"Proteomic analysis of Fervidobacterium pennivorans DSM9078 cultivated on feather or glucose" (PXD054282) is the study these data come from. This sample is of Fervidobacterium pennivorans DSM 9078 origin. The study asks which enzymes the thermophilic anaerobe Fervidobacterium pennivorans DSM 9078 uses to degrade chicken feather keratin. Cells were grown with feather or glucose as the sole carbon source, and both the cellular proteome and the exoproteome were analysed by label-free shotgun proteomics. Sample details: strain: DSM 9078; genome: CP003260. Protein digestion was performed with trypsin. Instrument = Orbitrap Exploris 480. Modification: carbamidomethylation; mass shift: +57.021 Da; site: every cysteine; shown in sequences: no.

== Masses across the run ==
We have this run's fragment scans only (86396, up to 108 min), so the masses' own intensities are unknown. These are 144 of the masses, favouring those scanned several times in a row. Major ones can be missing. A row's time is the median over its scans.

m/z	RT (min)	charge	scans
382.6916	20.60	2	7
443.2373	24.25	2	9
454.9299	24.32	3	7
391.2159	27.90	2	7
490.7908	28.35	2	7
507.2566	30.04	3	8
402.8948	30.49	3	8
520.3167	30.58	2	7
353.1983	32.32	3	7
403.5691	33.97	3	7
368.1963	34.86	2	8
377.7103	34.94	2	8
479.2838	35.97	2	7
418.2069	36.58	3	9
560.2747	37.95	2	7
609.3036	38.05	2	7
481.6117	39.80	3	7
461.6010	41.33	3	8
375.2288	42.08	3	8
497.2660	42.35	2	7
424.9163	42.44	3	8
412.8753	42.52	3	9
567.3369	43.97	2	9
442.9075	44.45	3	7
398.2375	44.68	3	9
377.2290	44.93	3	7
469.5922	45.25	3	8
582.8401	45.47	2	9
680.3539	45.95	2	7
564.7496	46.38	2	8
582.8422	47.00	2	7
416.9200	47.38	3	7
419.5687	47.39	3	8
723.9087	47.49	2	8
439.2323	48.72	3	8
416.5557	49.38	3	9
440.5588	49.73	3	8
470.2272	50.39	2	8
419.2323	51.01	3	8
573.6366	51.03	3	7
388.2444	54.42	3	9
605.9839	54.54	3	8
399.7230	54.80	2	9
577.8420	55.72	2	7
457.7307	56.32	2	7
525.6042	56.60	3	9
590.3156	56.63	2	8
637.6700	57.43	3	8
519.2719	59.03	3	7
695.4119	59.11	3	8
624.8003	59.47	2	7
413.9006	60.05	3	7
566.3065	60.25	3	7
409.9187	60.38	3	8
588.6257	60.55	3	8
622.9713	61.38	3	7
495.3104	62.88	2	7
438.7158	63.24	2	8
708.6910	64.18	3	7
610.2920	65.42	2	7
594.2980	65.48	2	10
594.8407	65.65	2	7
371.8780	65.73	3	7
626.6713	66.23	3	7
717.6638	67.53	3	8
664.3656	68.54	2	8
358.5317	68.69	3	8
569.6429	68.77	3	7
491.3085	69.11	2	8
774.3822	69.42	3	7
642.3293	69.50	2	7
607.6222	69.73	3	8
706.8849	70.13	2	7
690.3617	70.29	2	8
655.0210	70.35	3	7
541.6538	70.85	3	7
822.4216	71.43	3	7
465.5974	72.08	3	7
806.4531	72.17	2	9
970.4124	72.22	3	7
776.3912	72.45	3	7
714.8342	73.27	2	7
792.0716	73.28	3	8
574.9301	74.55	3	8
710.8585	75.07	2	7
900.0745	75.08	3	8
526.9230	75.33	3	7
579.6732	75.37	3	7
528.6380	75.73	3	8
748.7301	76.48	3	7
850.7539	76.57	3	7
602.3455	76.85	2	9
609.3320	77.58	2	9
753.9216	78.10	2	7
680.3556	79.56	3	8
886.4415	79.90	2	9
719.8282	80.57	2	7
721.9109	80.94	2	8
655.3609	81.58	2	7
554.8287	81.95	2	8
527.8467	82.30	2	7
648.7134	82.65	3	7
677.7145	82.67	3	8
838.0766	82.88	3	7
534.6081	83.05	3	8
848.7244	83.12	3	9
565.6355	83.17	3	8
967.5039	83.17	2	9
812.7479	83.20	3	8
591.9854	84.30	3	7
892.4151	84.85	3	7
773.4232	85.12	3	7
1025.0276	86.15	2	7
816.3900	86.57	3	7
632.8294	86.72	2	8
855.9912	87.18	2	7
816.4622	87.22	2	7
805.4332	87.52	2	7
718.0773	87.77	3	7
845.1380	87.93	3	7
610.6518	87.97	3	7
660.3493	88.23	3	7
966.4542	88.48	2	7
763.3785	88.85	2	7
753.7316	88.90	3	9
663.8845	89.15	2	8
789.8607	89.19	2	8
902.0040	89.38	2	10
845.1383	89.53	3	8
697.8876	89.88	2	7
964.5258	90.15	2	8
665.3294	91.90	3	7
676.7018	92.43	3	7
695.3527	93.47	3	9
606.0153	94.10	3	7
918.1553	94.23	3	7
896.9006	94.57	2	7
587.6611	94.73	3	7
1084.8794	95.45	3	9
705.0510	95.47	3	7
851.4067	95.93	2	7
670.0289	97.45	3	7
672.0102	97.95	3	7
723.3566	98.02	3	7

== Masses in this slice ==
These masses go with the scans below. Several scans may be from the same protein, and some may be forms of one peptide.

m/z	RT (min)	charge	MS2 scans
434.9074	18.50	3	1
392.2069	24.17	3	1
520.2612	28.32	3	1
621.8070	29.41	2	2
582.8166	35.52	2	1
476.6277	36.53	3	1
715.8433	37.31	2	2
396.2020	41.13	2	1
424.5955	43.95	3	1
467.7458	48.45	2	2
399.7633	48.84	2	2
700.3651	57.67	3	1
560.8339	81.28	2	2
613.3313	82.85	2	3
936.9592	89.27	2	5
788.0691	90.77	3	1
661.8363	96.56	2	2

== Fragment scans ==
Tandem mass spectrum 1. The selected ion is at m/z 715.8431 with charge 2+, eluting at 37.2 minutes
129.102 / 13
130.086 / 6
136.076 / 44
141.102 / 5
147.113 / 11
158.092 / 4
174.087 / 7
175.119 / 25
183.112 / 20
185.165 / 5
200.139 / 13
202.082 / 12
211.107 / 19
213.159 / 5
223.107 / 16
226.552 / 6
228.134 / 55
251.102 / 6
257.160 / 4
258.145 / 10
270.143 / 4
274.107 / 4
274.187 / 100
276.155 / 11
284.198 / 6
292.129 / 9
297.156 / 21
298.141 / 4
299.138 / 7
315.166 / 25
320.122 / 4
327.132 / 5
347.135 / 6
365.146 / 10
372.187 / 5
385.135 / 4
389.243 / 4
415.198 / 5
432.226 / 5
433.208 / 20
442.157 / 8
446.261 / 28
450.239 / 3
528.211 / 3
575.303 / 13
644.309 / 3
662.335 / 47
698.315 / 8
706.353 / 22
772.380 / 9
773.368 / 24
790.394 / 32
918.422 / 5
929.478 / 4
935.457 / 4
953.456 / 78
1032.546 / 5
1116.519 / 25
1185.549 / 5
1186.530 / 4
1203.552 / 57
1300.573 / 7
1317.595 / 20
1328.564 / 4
ID: INSYYQSEGLEK
Assignment confidence: high
Competing matches: none
Source protein: Transcriptional regulator (Ferpe_2047, H9UF01)
Ion assignments: [(129.102, "y1-H2O"), (130.086, "y1-NH3"), (136.076, "immonium Y"), (147.113, "y1"), (174.087, "int(NS-CO)"), (200.139, "a2"), (202.082, "int(NS)"), (211.107, "b2-NH3"), (223.107, "int(SY-CO)"), (228.134, "b2"), (251.102, "int(SY)"), (258.145, "y2-H2O"), (276.155, "y2"), (292.129, "int(YQ)"), (297.156, "b3-H2O"), (298.141, "b3-NH3"), (299.138, "int(YY-CO)"), (315.166, "b3"), (327.132, "int(YY)"), (347.135, "int(NSY-H2O)"), (365.146, "int(NSY)"), (389.243, "y3"), (446.261, "y4"), (528.211, "int(NSYY)"), (575.303, "y5"), (662.335, "y6"), (772.380, "y7-H2O"), (773.368, "y7-NH3"), (790.394, "y7"), (953.456, "y8"), (1116.519, "y9"), (1185.549, "y10-H2O"), (1186.530, "y10-NH3"), (1203.552, "y10"), (1300.573, "y11-NH3"), (1317.595, "y11")]

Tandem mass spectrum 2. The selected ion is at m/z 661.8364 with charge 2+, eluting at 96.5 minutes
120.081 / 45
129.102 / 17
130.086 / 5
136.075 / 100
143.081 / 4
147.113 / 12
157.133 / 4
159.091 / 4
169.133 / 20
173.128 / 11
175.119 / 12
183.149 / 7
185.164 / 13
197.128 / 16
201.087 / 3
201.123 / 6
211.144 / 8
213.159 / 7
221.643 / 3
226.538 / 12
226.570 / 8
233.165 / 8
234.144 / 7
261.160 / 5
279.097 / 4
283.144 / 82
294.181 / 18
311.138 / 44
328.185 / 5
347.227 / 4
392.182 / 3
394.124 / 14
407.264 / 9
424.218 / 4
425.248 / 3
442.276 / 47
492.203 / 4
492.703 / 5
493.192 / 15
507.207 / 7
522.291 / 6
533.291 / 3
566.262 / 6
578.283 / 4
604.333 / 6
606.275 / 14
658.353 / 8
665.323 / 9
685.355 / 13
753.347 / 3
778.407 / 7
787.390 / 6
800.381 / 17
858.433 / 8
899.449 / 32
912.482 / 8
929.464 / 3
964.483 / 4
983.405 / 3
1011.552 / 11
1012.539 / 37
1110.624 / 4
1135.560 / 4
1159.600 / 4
ID: YFIVDYDIFK
Assignment confidence: high
Competing matches: none
Source protein: Transcriptional regulator (Ferpe_2047, H9UF01)
Ion assignments: [(120.081, "immonium F"), (129.102, "y1-H2O"), (130.086, "y1-NH3"), (136.075, "immonium Y"), (147.113, "y1"), (185.164, "int(IV-CO)"), (213.159, "int(IV)"), (233.165, "int(FI-CO)"), (261.160, "int(FI)"), (279.097, "int(DY)"), (283.144, "a2"), (294.181, "y2"), (311.138, "b2"), (328.185, "int(IVD)"), (392.182, "y6-NH3++"), (394.124, "int(DYD)"), (407.264, "y3"), (424.218, "b3"), (493.192, "int(VDYD)"), (507.207, "int(DYDI)"), (522.291, "y4"), (685.355, "y5"), (800.381, "y6"), (899.449, "y7"), (1012.539, "y8"), (1159.600, "y9")]
Probably mixed in: IPVVGDFFVISK, 2+, precursor 660.88. Ions: b2 211.144, y2 234.144, y3 347.227, y8 912.482, y9 1011.552, y10 1110.624

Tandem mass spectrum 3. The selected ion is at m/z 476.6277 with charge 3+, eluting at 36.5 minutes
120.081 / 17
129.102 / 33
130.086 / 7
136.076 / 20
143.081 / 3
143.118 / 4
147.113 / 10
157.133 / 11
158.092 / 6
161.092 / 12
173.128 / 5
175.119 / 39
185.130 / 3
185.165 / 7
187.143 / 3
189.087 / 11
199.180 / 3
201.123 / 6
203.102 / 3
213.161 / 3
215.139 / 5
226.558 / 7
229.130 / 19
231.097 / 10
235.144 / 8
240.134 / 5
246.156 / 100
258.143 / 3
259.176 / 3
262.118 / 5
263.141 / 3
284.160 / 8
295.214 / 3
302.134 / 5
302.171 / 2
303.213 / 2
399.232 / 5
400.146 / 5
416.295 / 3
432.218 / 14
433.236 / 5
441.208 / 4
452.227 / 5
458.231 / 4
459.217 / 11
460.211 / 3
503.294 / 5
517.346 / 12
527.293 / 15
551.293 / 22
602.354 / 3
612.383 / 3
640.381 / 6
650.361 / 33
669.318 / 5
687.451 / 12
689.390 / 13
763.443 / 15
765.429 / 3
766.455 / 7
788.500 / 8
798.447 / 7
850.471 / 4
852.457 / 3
ID: RIEQLTGITIKR
Assignment confidence: high
Competing matches: none
Source protein: Transcriptional regulator (Ferpe_2047, H9UF01)
Ion assignments: [(158.092, "y1-NH3"), (175.119, "y1"), (259.176, "y4++"), (303.213, "y2"), (399.232, "b3"), (416.295, "y3"), (517.346, "y4"), (527.293, "b4"), (612.383, "a5"), (640.381, "b5"), (687.451, "y6"), (788.500, "y7"), (798.447, "b7")]

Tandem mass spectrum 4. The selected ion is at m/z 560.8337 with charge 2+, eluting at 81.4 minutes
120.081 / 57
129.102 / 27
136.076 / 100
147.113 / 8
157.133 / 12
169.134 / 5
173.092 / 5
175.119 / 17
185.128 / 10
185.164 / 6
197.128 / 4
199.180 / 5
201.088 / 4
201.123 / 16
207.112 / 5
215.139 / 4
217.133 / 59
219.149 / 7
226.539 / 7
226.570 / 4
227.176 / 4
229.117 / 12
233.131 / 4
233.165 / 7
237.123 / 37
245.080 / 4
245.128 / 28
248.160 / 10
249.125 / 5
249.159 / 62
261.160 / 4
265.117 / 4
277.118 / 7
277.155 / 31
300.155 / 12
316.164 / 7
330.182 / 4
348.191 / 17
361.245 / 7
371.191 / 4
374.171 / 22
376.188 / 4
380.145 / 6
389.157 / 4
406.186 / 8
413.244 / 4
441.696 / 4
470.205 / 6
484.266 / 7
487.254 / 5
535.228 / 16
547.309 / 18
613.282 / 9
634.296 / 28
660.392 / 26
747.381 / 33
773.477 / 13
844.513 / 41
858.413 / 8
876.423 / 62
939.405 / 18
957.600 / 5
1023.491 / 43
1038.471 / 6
ID: YLAIIGELTK
Assignment confidence: high
Competing matches: none
Source protein: Transcriptional regulator (Ferpe_2047, H9UF01)
Ion assignments: [(129.102, "y1-H2O"), (136.076, "immonium Y"), (147.113, "y1"), (248.160, "y2"), (249.159, "a2"), (277.155, "b2"), (300.155, "int(IGE)"), (330.182, "b3-H2O"), (348.191, "b3"), (361.245, "y3"), (547.309, "y5"), (660.392, "y6"), (773.477, "y7"), (844.513, "y8"), (957.600, "y9")]

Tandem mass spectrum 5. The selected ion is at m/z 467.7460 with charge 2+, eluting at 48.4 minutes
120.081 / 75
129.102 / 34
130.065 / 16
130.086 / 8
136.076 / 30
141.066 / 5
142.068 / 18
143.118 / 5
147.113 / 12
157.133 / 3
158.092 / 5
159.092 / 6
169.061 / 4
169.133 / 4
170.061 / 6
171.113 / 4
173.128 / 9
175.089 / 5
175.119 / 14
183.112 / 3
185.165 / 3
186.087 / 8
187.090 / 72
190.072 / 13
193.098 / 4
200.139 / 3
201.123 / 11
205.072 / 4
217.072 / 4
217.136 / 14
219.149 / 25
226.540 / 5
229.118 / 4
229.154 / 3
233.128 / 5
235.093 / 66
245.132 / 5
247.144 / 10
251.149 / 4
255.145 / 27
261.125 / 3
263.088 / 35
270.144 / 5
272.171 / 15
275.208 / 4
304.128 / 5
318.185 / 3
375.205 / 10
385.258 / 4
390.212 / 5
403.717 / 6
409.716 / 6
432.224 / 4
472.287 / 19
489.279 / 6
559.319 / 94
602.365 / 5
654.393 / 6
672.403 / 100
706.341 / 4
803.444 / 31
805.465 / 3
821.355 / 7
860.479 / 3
ID: MMISSIPR
Assignment confidence: high
Competing matches: none
Source protein: Transcriptional regulator (Ferpe_2047, H9UF01)
Ion assignments: [(158.092, "y1-NH3"), (173.128, "int(IS-CO)"), (175.119, "y1"), (183.112, "int(IS-H2O)"), (201.123, "int(IS)"), (217.136, "int(MI-CO)"), (235.093, "a2"), (245.132, "int(MI)"), (255.145, "y2-NH3"), (263.088, "b2"), (272.171, "y2"), (385.258, "y3"), (472.287, "y4"), (559.319, "y5"), (654.393, "y6-H2O"), (672.403, "y6"), (803.444, "y7")]

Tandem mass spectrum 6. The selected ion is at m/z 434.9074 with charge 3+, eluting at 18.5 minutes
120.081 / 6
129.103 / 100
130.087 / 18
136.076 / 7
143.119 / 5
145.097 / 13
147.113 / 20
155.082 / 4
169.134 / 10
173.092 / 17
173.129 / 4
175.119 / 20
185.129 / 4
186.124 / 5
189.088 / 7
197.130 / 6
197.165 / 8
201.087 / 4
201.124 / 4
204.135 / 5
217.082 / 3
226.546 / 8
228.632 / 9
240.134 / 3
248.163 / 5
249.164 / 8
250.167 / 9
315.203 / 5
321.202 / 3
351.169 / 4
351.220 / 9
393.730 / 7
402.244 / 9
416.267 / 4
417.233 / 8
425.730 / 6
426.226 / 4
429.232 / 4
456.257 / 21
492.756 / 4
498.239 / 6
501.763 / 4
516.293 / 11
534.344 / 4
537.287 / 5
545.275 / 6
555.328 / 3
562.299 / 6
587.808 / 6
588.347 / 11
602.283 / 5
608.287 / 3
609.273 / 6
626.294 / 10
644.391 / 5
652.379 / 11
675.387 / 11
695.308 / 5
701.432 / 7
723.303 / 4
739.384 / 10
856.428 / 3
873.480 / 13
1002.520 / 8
ID: KTAEGDIGRLDK
Assignment confidence: fairly high
Competing matches: none
Source protein: Transcriptional regulator (Ferpe_2047, H9UF01)
Ion assignments: [(129.103, "y1-H2O"), (130.087, "y1-NH3"), (147.113, "y1"), (351.220, "y6++"), (429.232, "p-NH3+++"), (492.756, "y9-H2O++"), (501.763, "y9++"), (537.287, "y10++"), (587.808, "y11++"), (588.347, "y5"), (602.283, "b6"), (701.432, "y6"), (873.480, "y8"), (1002.520, "y9")]

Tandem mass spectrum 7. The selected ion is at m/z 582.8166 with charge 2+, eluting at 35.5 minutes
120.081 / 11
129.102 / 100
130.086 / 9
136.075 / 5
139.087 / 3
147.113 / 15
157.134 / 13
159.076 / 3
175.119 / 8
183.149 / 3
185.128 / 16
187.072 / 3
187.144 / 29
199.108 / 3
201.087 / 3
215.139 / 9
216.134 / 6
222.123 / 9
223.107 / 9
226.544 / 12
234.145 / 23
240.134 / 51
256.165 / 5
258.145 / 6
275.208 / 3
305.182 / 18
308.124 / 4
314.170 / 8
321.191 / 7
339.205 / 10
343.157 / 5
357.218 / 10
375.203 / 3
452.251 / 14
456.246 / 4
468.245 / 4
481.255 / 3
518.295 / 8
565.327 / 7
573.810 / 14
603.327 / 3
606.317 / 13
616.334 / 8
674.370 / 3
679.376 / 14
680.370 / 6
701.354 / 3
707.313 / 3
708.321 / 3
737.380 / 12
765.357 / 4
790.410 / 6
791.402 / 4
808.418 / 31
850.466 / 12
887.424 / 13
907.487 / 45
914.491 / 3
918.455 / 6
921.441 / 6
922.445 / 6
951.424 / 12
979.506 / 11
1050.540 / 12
ID: EKVENLFASK
Assignment confidence: high
Competing matches: none
Source protein: Transcriptional regulator (Ferpe_2047, H9UF01)
Ion assignments: [(120.081, "immonium F"), (129.102, "y1-H2O"), (130.086, "y1-NH3"), (147.113, "y1"), (159.076, "int(AS)"), (216.134, "y2-H2O"), (234.145, "y2"), (240.134, "b2-H2O"), (258.145, "b2"), (305.182, "y3"), (339.205, "b3-H2O"), (375.203, "int(NLF)"), (452.251, "y4"), (456.246, "int(VENL)"), (468.245, "b4-H2O"), (518.295, "y9++"), (573.810, "p-H2O++"), (679.376, "y6"), (790.410, "y7-H2O"), (808.418, "y7"), (907.487, "y8")]

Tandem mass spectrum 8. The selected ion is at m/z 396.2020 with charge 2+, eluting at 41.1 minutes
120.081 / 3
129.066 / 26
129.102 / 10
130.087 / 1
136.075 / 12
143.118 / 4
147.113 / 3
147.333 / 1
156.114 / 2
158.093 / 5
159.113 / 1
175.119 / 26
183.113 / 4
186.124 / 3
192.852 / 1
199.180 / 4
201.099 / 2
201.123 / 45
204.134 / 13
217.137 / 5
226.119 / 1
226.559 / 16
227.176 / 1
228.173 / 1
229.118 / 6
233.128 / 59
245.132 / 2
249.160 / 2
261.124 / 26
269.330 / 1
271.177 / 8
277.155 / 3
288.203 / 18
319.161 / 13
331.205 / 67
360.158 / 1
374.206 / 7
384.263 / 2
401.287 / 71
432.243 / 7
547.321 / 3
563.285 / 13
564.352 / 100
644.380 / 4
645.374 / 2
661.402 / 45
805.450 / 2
ID: DLMIDGK
Assignment confidence: high
Competing matches: none
Source protein: Transcriptional regulator (Ferpe_2047, H9UF01)
Ion assignments: [(129.102, "y1-H2O"), (130.087, "y1-NH3"), (147.113, "y1"), (186.124, "y2-H2O"), (201.123, "a2"), (204.134, "y2"), (229.118, "b2"), (319.161, "y3"), (360.158, "b3"), (432.243, "y4"), (563.285, "y5")]

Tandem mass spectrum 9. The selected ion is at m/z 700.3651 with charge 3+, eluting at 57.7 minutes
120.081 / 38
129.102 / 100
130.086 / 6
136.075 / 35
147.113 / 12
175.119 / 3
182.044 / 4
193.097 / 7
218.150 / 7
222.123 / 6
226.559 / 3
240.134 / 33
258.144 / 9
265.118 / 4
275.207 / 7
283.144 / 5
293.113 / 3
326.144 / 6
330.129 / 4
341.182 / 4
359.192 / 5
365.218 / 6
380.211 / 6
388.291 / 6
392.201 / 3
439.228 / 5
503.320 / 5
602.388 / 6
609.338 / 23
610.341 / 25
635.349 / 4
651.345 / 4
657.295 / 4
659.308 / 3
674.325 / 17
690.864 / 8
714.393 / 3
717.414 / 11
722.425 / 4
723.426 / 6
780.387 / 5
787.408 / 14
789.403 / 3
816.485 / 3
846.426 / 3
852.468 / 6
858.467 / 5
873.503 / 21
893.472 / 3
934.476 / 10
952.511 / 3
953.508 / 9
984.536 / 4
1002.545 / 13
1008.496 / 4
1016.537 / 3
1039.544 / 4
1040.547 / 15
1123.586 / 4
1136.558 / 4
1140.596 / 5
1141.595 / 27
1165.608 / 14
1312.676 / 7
ID: GYKPNNIFYEGVDVDIKK
Assignment confidence: high
Competing matches: none
Source protein: Transcriptional regulator (Ferpe_2047, H9UF01)
Ion assignments: [(120.081, "immonium F"), (129.102, "y1-H2O"), (130.086, "y1-NH3"), (136.075, "immonium Y"), (147.113, "y1"), (193.097, "a2"), (275.207, "y2"), (326.144, "int(PNN)"), (330.129, "int(DVD)"), (388.291, "y3"), (439.228, "int(PNNI)"), (503.320, "y4"), (602.388, "y5"), (657.295, "b6-NH3"), (674.325, "b6"), (717.414, "y6"), (787.408, "b7"), (816.485, "y7"), (873.503, "y8"), (934.476, "b8"), (984.536, "y9-H2O"), (1002.545, "y9"), (1165.608, "y10"), (1312.676, "y11")]

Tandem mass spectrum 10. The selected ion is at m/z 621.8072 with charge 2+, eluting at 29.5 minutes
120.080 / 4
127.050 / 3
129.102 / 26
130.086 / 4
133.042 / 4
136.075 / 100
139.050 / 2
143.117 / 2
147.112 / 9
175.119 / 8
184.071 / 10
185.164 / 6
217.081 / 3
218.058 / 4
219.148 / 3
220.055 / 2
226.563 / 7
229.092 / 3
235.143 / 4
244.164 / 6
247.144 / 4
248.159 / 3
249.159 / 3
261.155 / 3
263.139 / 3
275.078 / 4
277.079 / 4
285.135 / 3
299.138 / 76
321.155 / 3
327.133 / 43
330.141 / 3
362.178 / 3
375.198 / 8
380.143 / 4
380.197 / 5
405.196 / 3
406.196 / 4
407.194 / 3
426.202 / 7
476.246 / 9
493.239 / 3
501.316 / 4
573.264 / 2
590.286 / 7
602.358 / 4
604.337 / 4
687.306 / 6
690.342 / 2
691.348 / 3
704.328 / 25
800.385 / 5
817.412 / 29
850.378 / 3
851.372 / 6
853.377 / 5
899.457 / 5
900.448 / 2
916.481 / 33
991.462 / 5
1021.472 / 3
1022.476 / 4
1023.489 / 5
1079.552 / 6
ID: YYVINNTNNK
Assignment confidence: high
Competing matches: none
Source protein: Transcriptional regulator (Ferpe_2047, H9UF01)
Ion assignments: [(129.102, "y1-H2O"), (130.086, "y1-NH3"), (136.075, "immonium Y"), (147.112, "y1"), (229.092, "int(NN)"), (235.143, "int(YV-CO)"), (261.155, "y2"), (263.139, "int(YV)"), (299.138, "a2"), (327.133, "b2"), (330.141, "int(NNT)"), (375.198, "y3"), (426.202, "b3"), (476.246, "y4"), (573.264, "y5-NH3"), (590.286, "y5"), (687.306, "y6-NH3"), (704.328, "y6"), (800.385, "y7-NH3"), (817.412, "y7"), (899.457, "y8-NH3"), (916.481, "y8"), (1079.552, "y9")]

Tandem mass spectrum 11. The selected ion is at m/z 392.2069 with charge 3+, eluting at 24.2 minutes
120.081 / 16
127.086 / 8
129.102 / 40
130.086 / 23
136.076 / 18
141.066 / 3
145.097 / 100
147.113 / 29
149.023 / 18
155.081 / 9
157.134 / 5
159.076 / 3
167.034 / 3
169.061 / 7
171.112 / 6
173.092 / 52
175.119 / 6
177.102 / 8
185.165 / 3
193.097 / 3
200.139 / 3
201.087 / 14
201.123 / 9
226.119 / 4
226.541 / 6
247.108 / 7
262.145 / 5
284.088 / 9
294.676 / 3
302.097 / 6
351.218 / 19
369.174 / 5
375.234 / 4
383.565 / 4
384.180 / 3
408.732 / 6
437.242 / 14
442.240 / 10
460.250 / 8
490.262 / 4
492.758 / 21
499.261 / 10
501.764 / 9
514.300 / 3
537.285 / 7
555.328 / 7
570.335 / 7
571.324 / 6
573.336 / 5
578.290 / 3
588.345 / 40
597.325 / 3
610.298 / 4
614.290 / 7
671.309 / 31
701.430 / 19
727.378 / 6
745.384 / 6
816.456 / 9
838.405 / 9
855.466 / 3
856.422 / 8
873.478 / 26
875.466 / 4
Compared with scan 6, the neutral mass is about 128.10 Da lighter. The peaks in common include scan 6's y1, y5, y6, y6++, y8, y9++ and y10++.
ID: TAEGDIGRLDK
Assignment confidence: high
Competing matches: none
Source protein: Transcriptional regulator (Ferpe_2047, H9UF01)
Ion assignments: [(129.102, "y1-H2O"), (130.086, "y1-NH3"), (145.097, "a2"), (147.113, "y1"), (155.081, "b2-H2O"), (171.112, "int(IG)"), (173.092, "b2"), (201.087, "int(AE)"), (284.088, "int(EGD-H2O)"), (294.676, "y5++"), (302.097, "int(EGD)"), (351.218, "y6++"), (408.732, "y7++"), (437.242, "y8++"), (442.240, "int(DIGR)"), (492.758, "y9-H2O++"), (501.764, "y9++"), (514.300, "y4-NH3"), (537.285, "y10++"), (570.335, "y5-H2O"), (571.324, "y5-NH3"), (588.345, "y5"), (701.430, "y6"), (816.456, "y7"), (855.466, "y8-H2O"), (873.478, "y8")]

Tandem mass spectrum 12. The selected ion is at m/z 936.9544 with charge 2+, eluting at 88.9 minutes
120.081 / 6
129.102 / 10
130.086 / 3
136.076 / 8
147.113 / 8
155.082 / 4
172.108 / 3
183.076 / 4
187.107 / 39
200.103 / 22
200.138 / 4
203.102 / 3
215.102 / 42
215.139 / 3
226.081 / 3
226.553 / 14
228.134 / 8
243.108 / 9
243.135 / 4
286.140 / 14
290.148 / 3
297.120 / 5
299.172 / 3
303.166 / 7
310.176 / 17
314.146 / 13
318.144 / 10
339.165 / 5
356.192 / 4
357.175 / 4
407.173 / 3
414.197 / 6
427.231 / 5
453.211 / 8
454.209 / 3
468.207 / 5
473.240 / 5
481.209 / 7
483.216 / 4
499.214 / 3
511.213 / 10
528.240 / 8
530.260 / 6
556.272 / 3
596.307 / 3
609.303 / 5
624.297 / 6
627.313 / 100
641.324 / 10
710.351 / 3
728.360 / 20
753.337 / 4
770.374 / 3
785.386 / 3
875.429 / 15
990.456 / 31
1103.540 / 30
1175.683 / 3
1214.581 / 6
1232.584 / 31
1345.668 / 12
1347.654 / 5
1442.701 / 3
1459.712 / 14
ID: DVAQNLEIDFTPGYYK
Assignment confidence: high
Competing matches: none
Source protein: Transcriptional regulator (Ferpe_2047, H9UF01)
Ion assignments: [(120.081, "immonium F"), (129.102, "y1-H2O"), (130.086, "y1-NH3"), (136.076, "immonium Y"), (147.113, "y1"), (155.082, "int(PG)"), (172.108, "int(AQ-CO)"), (187.107, "a2"), (200.103, "int(AQ)"), (200.138, "int(NL-CO)"), (215.102, "b2"), (215.139, "int(LE-CO)"), (228.134, "int(NL)"), (243.108, "int(QN)"), (243.135, "int(LE)"), (286.140, "b3"), (299.172, "int(VAQ)"), (310.176, "y2"), (314.146, "int(AQN)"), (318.144, "int(PGY)"), (339.165, "int(NLE-H2O)"), (356.192, "int(QNL)"), (357.175, "int(NLE)"), (414.197, "b4"), (427.231, "int(AQNL)"), (473.240, "y3"), (481.209, "int(PGYY)"), (511.213, "b5-NH3"), (528.240, "b5"), (530.260, "y4"), (624.297, "b6-NH3"), (627.313, "y5"), (641.324, "b6"), (710.351, "y6-H2O"), (728.360, "y6"), (753.337, "b7-NH3"), (770.374, "b7"), (785.386, "y13-H2O++"), (875.429, "y7"), (990.456, "y8"), (1103.540, "y9"), (1214.581, "y10-H2O"), (1232.584, "y10"), (1345.668, "y11"), (1459.712, "y12")]

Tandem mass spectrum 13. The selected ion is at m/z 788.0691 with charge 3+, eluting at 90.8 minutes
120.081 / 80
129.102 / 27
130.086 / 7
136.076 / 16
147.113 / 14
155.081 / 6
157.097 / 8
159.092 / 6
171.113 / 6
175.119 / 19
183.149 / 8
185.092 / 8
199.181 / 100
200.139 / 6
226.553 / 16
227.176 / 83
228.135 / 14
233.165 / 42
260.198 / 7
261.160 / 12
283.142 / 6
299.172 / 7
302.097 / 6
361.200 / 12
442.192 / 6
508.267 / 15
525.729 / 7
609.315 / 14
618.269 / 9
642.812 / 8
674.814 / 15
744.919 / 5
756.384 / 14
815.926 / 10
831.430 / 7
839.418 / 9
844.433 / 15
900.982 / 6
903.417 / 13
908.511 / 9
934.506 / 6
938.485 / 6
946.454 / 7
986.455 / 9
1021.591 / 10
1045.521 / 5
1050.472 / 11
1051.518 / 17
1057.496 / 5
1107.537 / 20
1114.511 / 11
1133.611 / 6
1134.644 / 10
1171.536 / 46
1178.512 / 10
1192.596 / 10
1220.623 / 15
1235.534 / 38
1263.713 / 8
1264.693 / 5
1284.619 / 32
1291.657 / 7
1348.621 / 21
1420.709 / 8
ID: FLGDELGPIEVFVDRPMHYK
Assignment confidence: high
Competing matches: none
Source protein: Transcriptional regulator (Ferpe_2047, H9UF01)
Ion assignments: [(120.081, "immonium F"), (129.102, "y1-H2O"), (130.086, "y1-NH3"), (136.076, "immonium Y"), (147.113, "y1"), (233.165, "a2"), (261.160, "b2"), (302.097, "int(GDE)"), (815.926, "y13++"), (831.430, "y6"), (844.433, "b15++"), (900.982, "y15++"), (946.454, "y7"), (1045.521, "y8"), (1051.518, "y18++"), (1192.596, "y9"), (1291.657, "y10"), (1420.709, "y11")]
Probably mixed in: IIIGGAM(ox)M(ox)FTFWR, 2+, precursor 787.90. Ions: y1 175.119, b2 227.176, y2 361.200, y3 508.267, y4 609.315, y5 756.384, y6 903.417, y9 1178.512, y10 1235.534, y11 1348.621

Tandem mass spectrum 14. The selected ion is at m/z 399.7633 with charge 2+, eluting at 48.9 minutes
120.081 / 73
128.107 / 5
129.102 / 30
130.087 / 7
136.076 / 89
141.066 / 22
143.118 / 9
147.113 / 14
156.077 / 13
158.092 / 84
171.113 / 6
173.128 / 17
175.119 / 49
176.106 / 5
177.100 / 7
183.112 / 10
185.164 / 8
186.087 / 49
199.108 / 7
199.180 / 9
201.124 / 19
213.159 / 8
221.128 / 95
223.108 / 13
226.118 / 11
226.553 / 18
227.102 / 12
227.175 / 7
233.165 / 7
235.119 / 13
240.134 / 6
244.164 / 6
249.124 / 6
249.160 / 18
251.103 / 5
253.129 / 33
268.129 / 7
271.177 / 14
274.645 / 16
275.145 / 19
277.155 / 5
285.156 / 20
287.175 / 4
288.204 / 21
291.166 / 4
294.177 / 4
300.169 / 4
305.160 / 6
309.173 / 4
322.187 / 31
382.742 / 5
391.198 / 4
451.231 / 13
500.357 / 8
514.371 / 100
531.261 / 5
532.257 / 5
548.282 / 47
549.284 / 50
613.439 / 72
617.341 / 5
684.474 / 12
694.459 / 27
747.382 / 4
ID: NAVLILR
Assignment confidence: high
Competing matches: none
Source protein: Transcriptional regulator (Ferpe_2047, H9UF01)
Ion assignments: [(158.092, "a2"), (175.119, "y1"), (186.087, "b2"), (268.129, "b3-NH3"), (271.177, "y2-NH3"), (285.156, "b3"), (288.204, "y2"), (514.371, "y4"), (613.439, "y5"), (684.474, "y6")]

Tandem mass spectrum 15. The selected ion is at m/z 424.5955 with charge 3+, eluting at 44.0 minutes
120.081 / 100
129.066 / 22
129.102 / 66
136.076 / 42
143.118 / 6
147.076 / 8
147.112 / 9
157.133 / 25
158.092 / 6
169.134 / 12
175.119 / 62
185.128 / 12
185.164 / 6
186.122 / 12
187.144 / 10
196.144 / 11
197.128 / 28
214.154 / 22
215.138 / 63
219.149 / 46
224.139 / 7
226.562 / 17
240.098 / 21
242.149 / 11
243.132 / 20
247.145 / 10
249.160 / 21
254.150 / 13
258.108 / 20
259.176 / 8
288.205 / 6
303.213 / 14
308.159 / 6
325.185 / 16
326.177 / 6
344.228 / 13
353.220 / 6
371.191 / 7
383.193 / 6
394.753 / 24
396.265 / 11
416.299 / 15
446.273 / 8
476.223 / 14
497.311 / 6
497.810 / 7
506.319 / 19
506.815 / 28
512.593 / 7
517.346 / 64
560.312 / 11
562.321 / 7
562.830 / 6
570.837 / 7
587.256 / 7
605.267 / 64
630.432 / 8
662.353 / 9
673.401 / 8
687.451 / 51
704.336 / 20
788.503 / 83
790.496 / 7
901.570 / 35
Relative to scan 3, the neutral mass is about 156.10 Da lighter. Shared peaks include scan 3's y1, y2, y3, y4, y4++, y6 and y7. Shifted by that mass: scan 3's b3 to 243.132 (b2 here), b4 to 371.191 (b3 here).
ID: IEQLTGITIKR
Assignment confidence: high
Competing matches: none
Source protein: Transcriptional regulator (Ferpe_2047, H9UF01)
Ion assignments: [(158.092, "y1-NH3"), (175.119, "y1"), (215.138, "a2"), (243.132, "b2"), (259.176, "y4++"), (303.213, "y2"), (344.228, "y6++"), (371.191, "b3"), (394.753, "y7++"), (416.299, "y3"), (506.319, "y9-H2O++"), (506.815, "y9-NH3++"), (517.346, "y4"), (570.837, "y10-H2O++"), (630.432, "y5"), (687.451, "y6"), (788.503, "y7")]

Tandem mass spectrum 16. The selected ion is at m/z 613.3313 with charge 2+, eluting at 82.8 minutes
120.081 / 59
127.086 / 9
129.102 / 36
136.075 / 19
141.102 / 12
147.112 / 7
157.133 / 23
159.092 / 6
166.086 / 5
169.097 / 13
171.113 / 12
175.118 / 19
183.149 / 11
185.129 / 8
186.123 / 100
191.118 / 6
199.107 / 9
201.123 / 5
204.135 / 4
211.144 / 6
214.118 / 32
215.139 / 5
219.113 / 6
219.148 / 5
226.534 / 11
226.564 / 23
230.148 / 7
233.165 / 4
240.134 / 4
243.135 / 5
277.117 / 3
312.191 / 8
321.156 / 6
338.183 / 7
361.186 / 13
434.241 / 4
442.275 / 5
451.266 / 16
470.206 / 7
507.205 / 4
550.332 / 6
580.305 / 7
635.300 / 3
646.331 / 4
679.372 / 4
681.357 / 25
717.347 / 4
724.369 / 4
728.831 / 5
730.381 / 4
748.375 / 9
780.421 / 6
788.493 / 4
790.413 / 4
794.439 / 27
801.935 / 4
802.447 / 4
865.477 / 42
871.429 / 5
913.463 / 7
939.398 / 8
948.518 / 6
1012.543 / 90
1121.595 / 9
ID: NVFALTELYR
Assignment confidence: high
Competing matches: none
Source protein: Transcriptional regulator (Ferpe_2047, H9UF01)
Ion assignments: [(120.081, "immonium F"), (136.075, "immonium Y"), (157.133, "int(AL-CO)"), (175.118, "y1"), (185.129, "int(AL)"), (186.123, "a2"), (191.118, "int(FA-CO)"), (214.118, "b2"), (215.139, "int(LT)"), (219.113, "int(FA)"), (243.135, "int(EL)"), (321.156, "y2-NH3"), (338.183, "y2"), (361.186, "b3"), (434.241, "y3-NH3"), (451.266, "y3"), (580.305, "y4"), (681.357, "y5"), (794.439, "y6"), (865.477, "y7"), (1012.543, "y8")]

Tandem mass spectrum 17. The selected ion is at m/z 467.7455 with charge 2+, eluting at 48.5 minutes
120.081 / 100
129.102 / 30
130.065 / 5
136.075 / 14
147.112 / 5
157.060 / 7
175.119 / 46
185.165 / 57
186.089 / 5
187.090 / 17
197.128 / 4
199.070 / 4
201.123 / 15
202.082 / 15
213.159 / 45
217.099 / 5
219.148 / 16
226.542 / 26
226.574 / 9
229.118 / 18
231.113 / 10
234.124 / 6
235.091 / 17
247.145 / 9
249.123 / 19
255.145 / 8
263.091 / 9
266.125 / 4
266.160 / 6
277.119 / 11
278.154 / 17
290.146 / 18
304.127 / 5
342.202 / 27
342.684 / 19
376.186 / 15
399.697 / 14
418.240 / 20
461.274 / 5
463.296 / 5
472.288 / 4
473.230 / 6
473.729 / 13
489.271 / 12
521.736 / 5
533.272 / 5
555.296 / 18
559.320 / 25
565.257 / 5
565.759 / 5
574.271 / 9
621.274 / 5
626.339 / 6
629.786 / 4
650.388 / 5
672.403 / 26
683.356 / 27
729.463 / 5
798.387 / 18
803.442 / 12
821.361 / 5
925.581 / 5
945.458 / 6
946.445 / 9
Same precursor as scan 5 and at about the same time. Shared peaks include scan 5's b2, y1, y4, y5, y6 and y7.
ID: MMISSIPR
Assignment confidence: high
Competing matches: none
Source protein: Transcriptional regulator (Ferpe_2047, H9UF01)
Ion assignments: [(175.119, "y1"), (235.091, "a2"), (255.145, "y2-NH3"), (263.091, "b2"), (472.288, "y4"), (559.320, "y5"), (672.403, "y6"), (803.442, "y7")]

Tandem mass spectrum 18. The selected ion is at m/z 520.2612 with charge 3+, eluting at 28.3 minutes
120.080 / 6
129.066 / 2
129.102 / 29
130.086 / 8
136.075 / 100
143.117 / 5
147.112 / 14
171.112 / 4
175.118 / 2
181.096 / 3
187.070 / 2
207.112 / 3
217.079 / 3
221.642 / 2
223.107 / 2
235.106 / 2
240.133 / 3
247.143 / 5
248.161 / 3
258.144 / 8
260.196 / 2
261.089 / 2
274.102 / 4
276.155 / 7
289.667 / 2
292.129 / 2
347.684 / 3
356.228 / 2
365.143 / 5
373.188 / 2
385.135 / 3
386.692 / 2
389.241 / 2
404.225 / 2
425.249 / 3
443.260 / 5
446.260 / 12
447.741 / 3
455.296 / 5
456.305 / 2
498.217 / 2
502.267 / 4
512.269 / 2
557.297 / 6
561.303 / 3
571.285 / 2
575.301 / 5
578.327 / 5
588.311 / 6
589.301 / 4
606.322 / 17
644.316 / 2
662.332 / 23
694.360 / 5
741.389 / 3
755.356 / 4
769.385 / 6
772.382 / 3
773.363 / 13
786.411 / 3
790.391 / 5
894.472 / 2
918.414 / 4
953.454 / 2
Against scan 1, the neutral mass is about 128.09 Da heavier. Recurring here: that scan's y1, y2, y3, y4, y5, y6, y7 and y8. Shifted by that mass: scan 1's b2 to 356.228 (b3 here), b3 to 443.260 (b4 here).
ID: KINSYYQSEGLEK
Assignment confidence: high
Competing matches: none
Source protein: Transcriptional regulator (Ferpe_2047, H9UF01)
Ion assignments: [(129.102, "y1-H2O"), (130.086, "y1-NH3"), (136.075, "immonium Y"), (143.117, "int(GL-CO)"), (147.112, "y1"), (171.112, "int(GL)"), (187.070, "int(EG)"), (217.079, "int(SE)"), (258.144, "y2-H2O"), (274.102, "int(SEG)"), (276.155, "y2"), (292.129, "int(YQ)"), (356.228, "b3"), (365.143, "int(NSY)"), (386.692, "y7-H2O++"), (389.241, "y3"), (425.249, "b4-H2O"), (443.260, "b4"), (446.260, "y4"), (557.297, "y5-H2O"), (575.301, "y5"), (578.327, "a5"), (588.311, "b5-H2O"), (589.301, "b5-NH3"), (606.322, "b5"), (644.316, "y6-H2O"), (662.332, "y6"), (741.389, "a6"), (769.385, "b6"), (772.382, "y7-H2O"), (773.363, "y7-NH3"), (790.391, "y7"), (953.454, "y8")]

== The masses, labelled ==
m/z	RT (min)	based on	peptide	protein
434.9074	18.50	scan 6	KTAEGDIGRLDK	Transcriptional regulator (H9UF01)
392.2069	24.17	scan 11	TAEGDIGRLDK	Transcriptional regulator (H9UF01)
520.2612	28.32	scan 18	KINSYYQSEGLEK	Transcriptional regulator (H9UF01)
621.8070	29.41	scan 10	YYVINNTNNK	Transcriptional regulator (H9UF01)
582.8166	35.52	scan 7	EKVENLFASK	Transcriptional regulator (H9UF01)
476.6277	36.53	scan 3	RIEQLTGITIKR	Transcriptional regulator (H9UF01)
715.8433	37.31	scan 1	INSYYQSEGLEK	Transcriptional regulator (H9UF01)
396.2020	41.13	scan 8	DLMIDGK	Transcriptional regulator (H9UF01)
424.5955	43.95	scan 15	IEQLTGITIKR	Transcriptional regulator (H9UF01)
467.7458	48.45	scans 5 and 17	MMISSIPR	Transcriptional regulator (H9UF01)
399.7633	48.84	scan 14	NAVLILR	Transcriptional regulator (H9UF01)
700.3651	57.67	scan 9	GYKPNNIFYEGVDVDIKK	Transcriptional regulator (H9UF01)
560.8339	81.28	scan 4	YLAIIGELTK	Transcriptional regulator (H9UF01)
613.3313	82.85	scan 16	NVFALTELYR	Transcriptional regulator (H9UF01)
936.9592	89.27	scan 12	DVAQNLEIDFTPGYYK	Transcriptional regulator (H9UF01)
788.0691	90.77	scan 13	FLGDELGPIEVFVDRPMHYK	Transcriptional regulator (H9UF01)
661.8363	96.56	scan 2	YFIVDYDIFK	Transcriptional regulator (H9UF01)

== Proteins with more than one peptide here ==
- Scans 1, 2, 3, 4, 5, 6, 7, 8, 9, 10, 11, 12, 13, 14, 15, 16, 17 and 18: 17 peptides of Transcriptional regulator (Ferpe_2047, H9UF01). These scans cover residues 72-99, 103-160, 174-185, 201-210, 280-289, 295-329 and 366-375 of its 396 residues.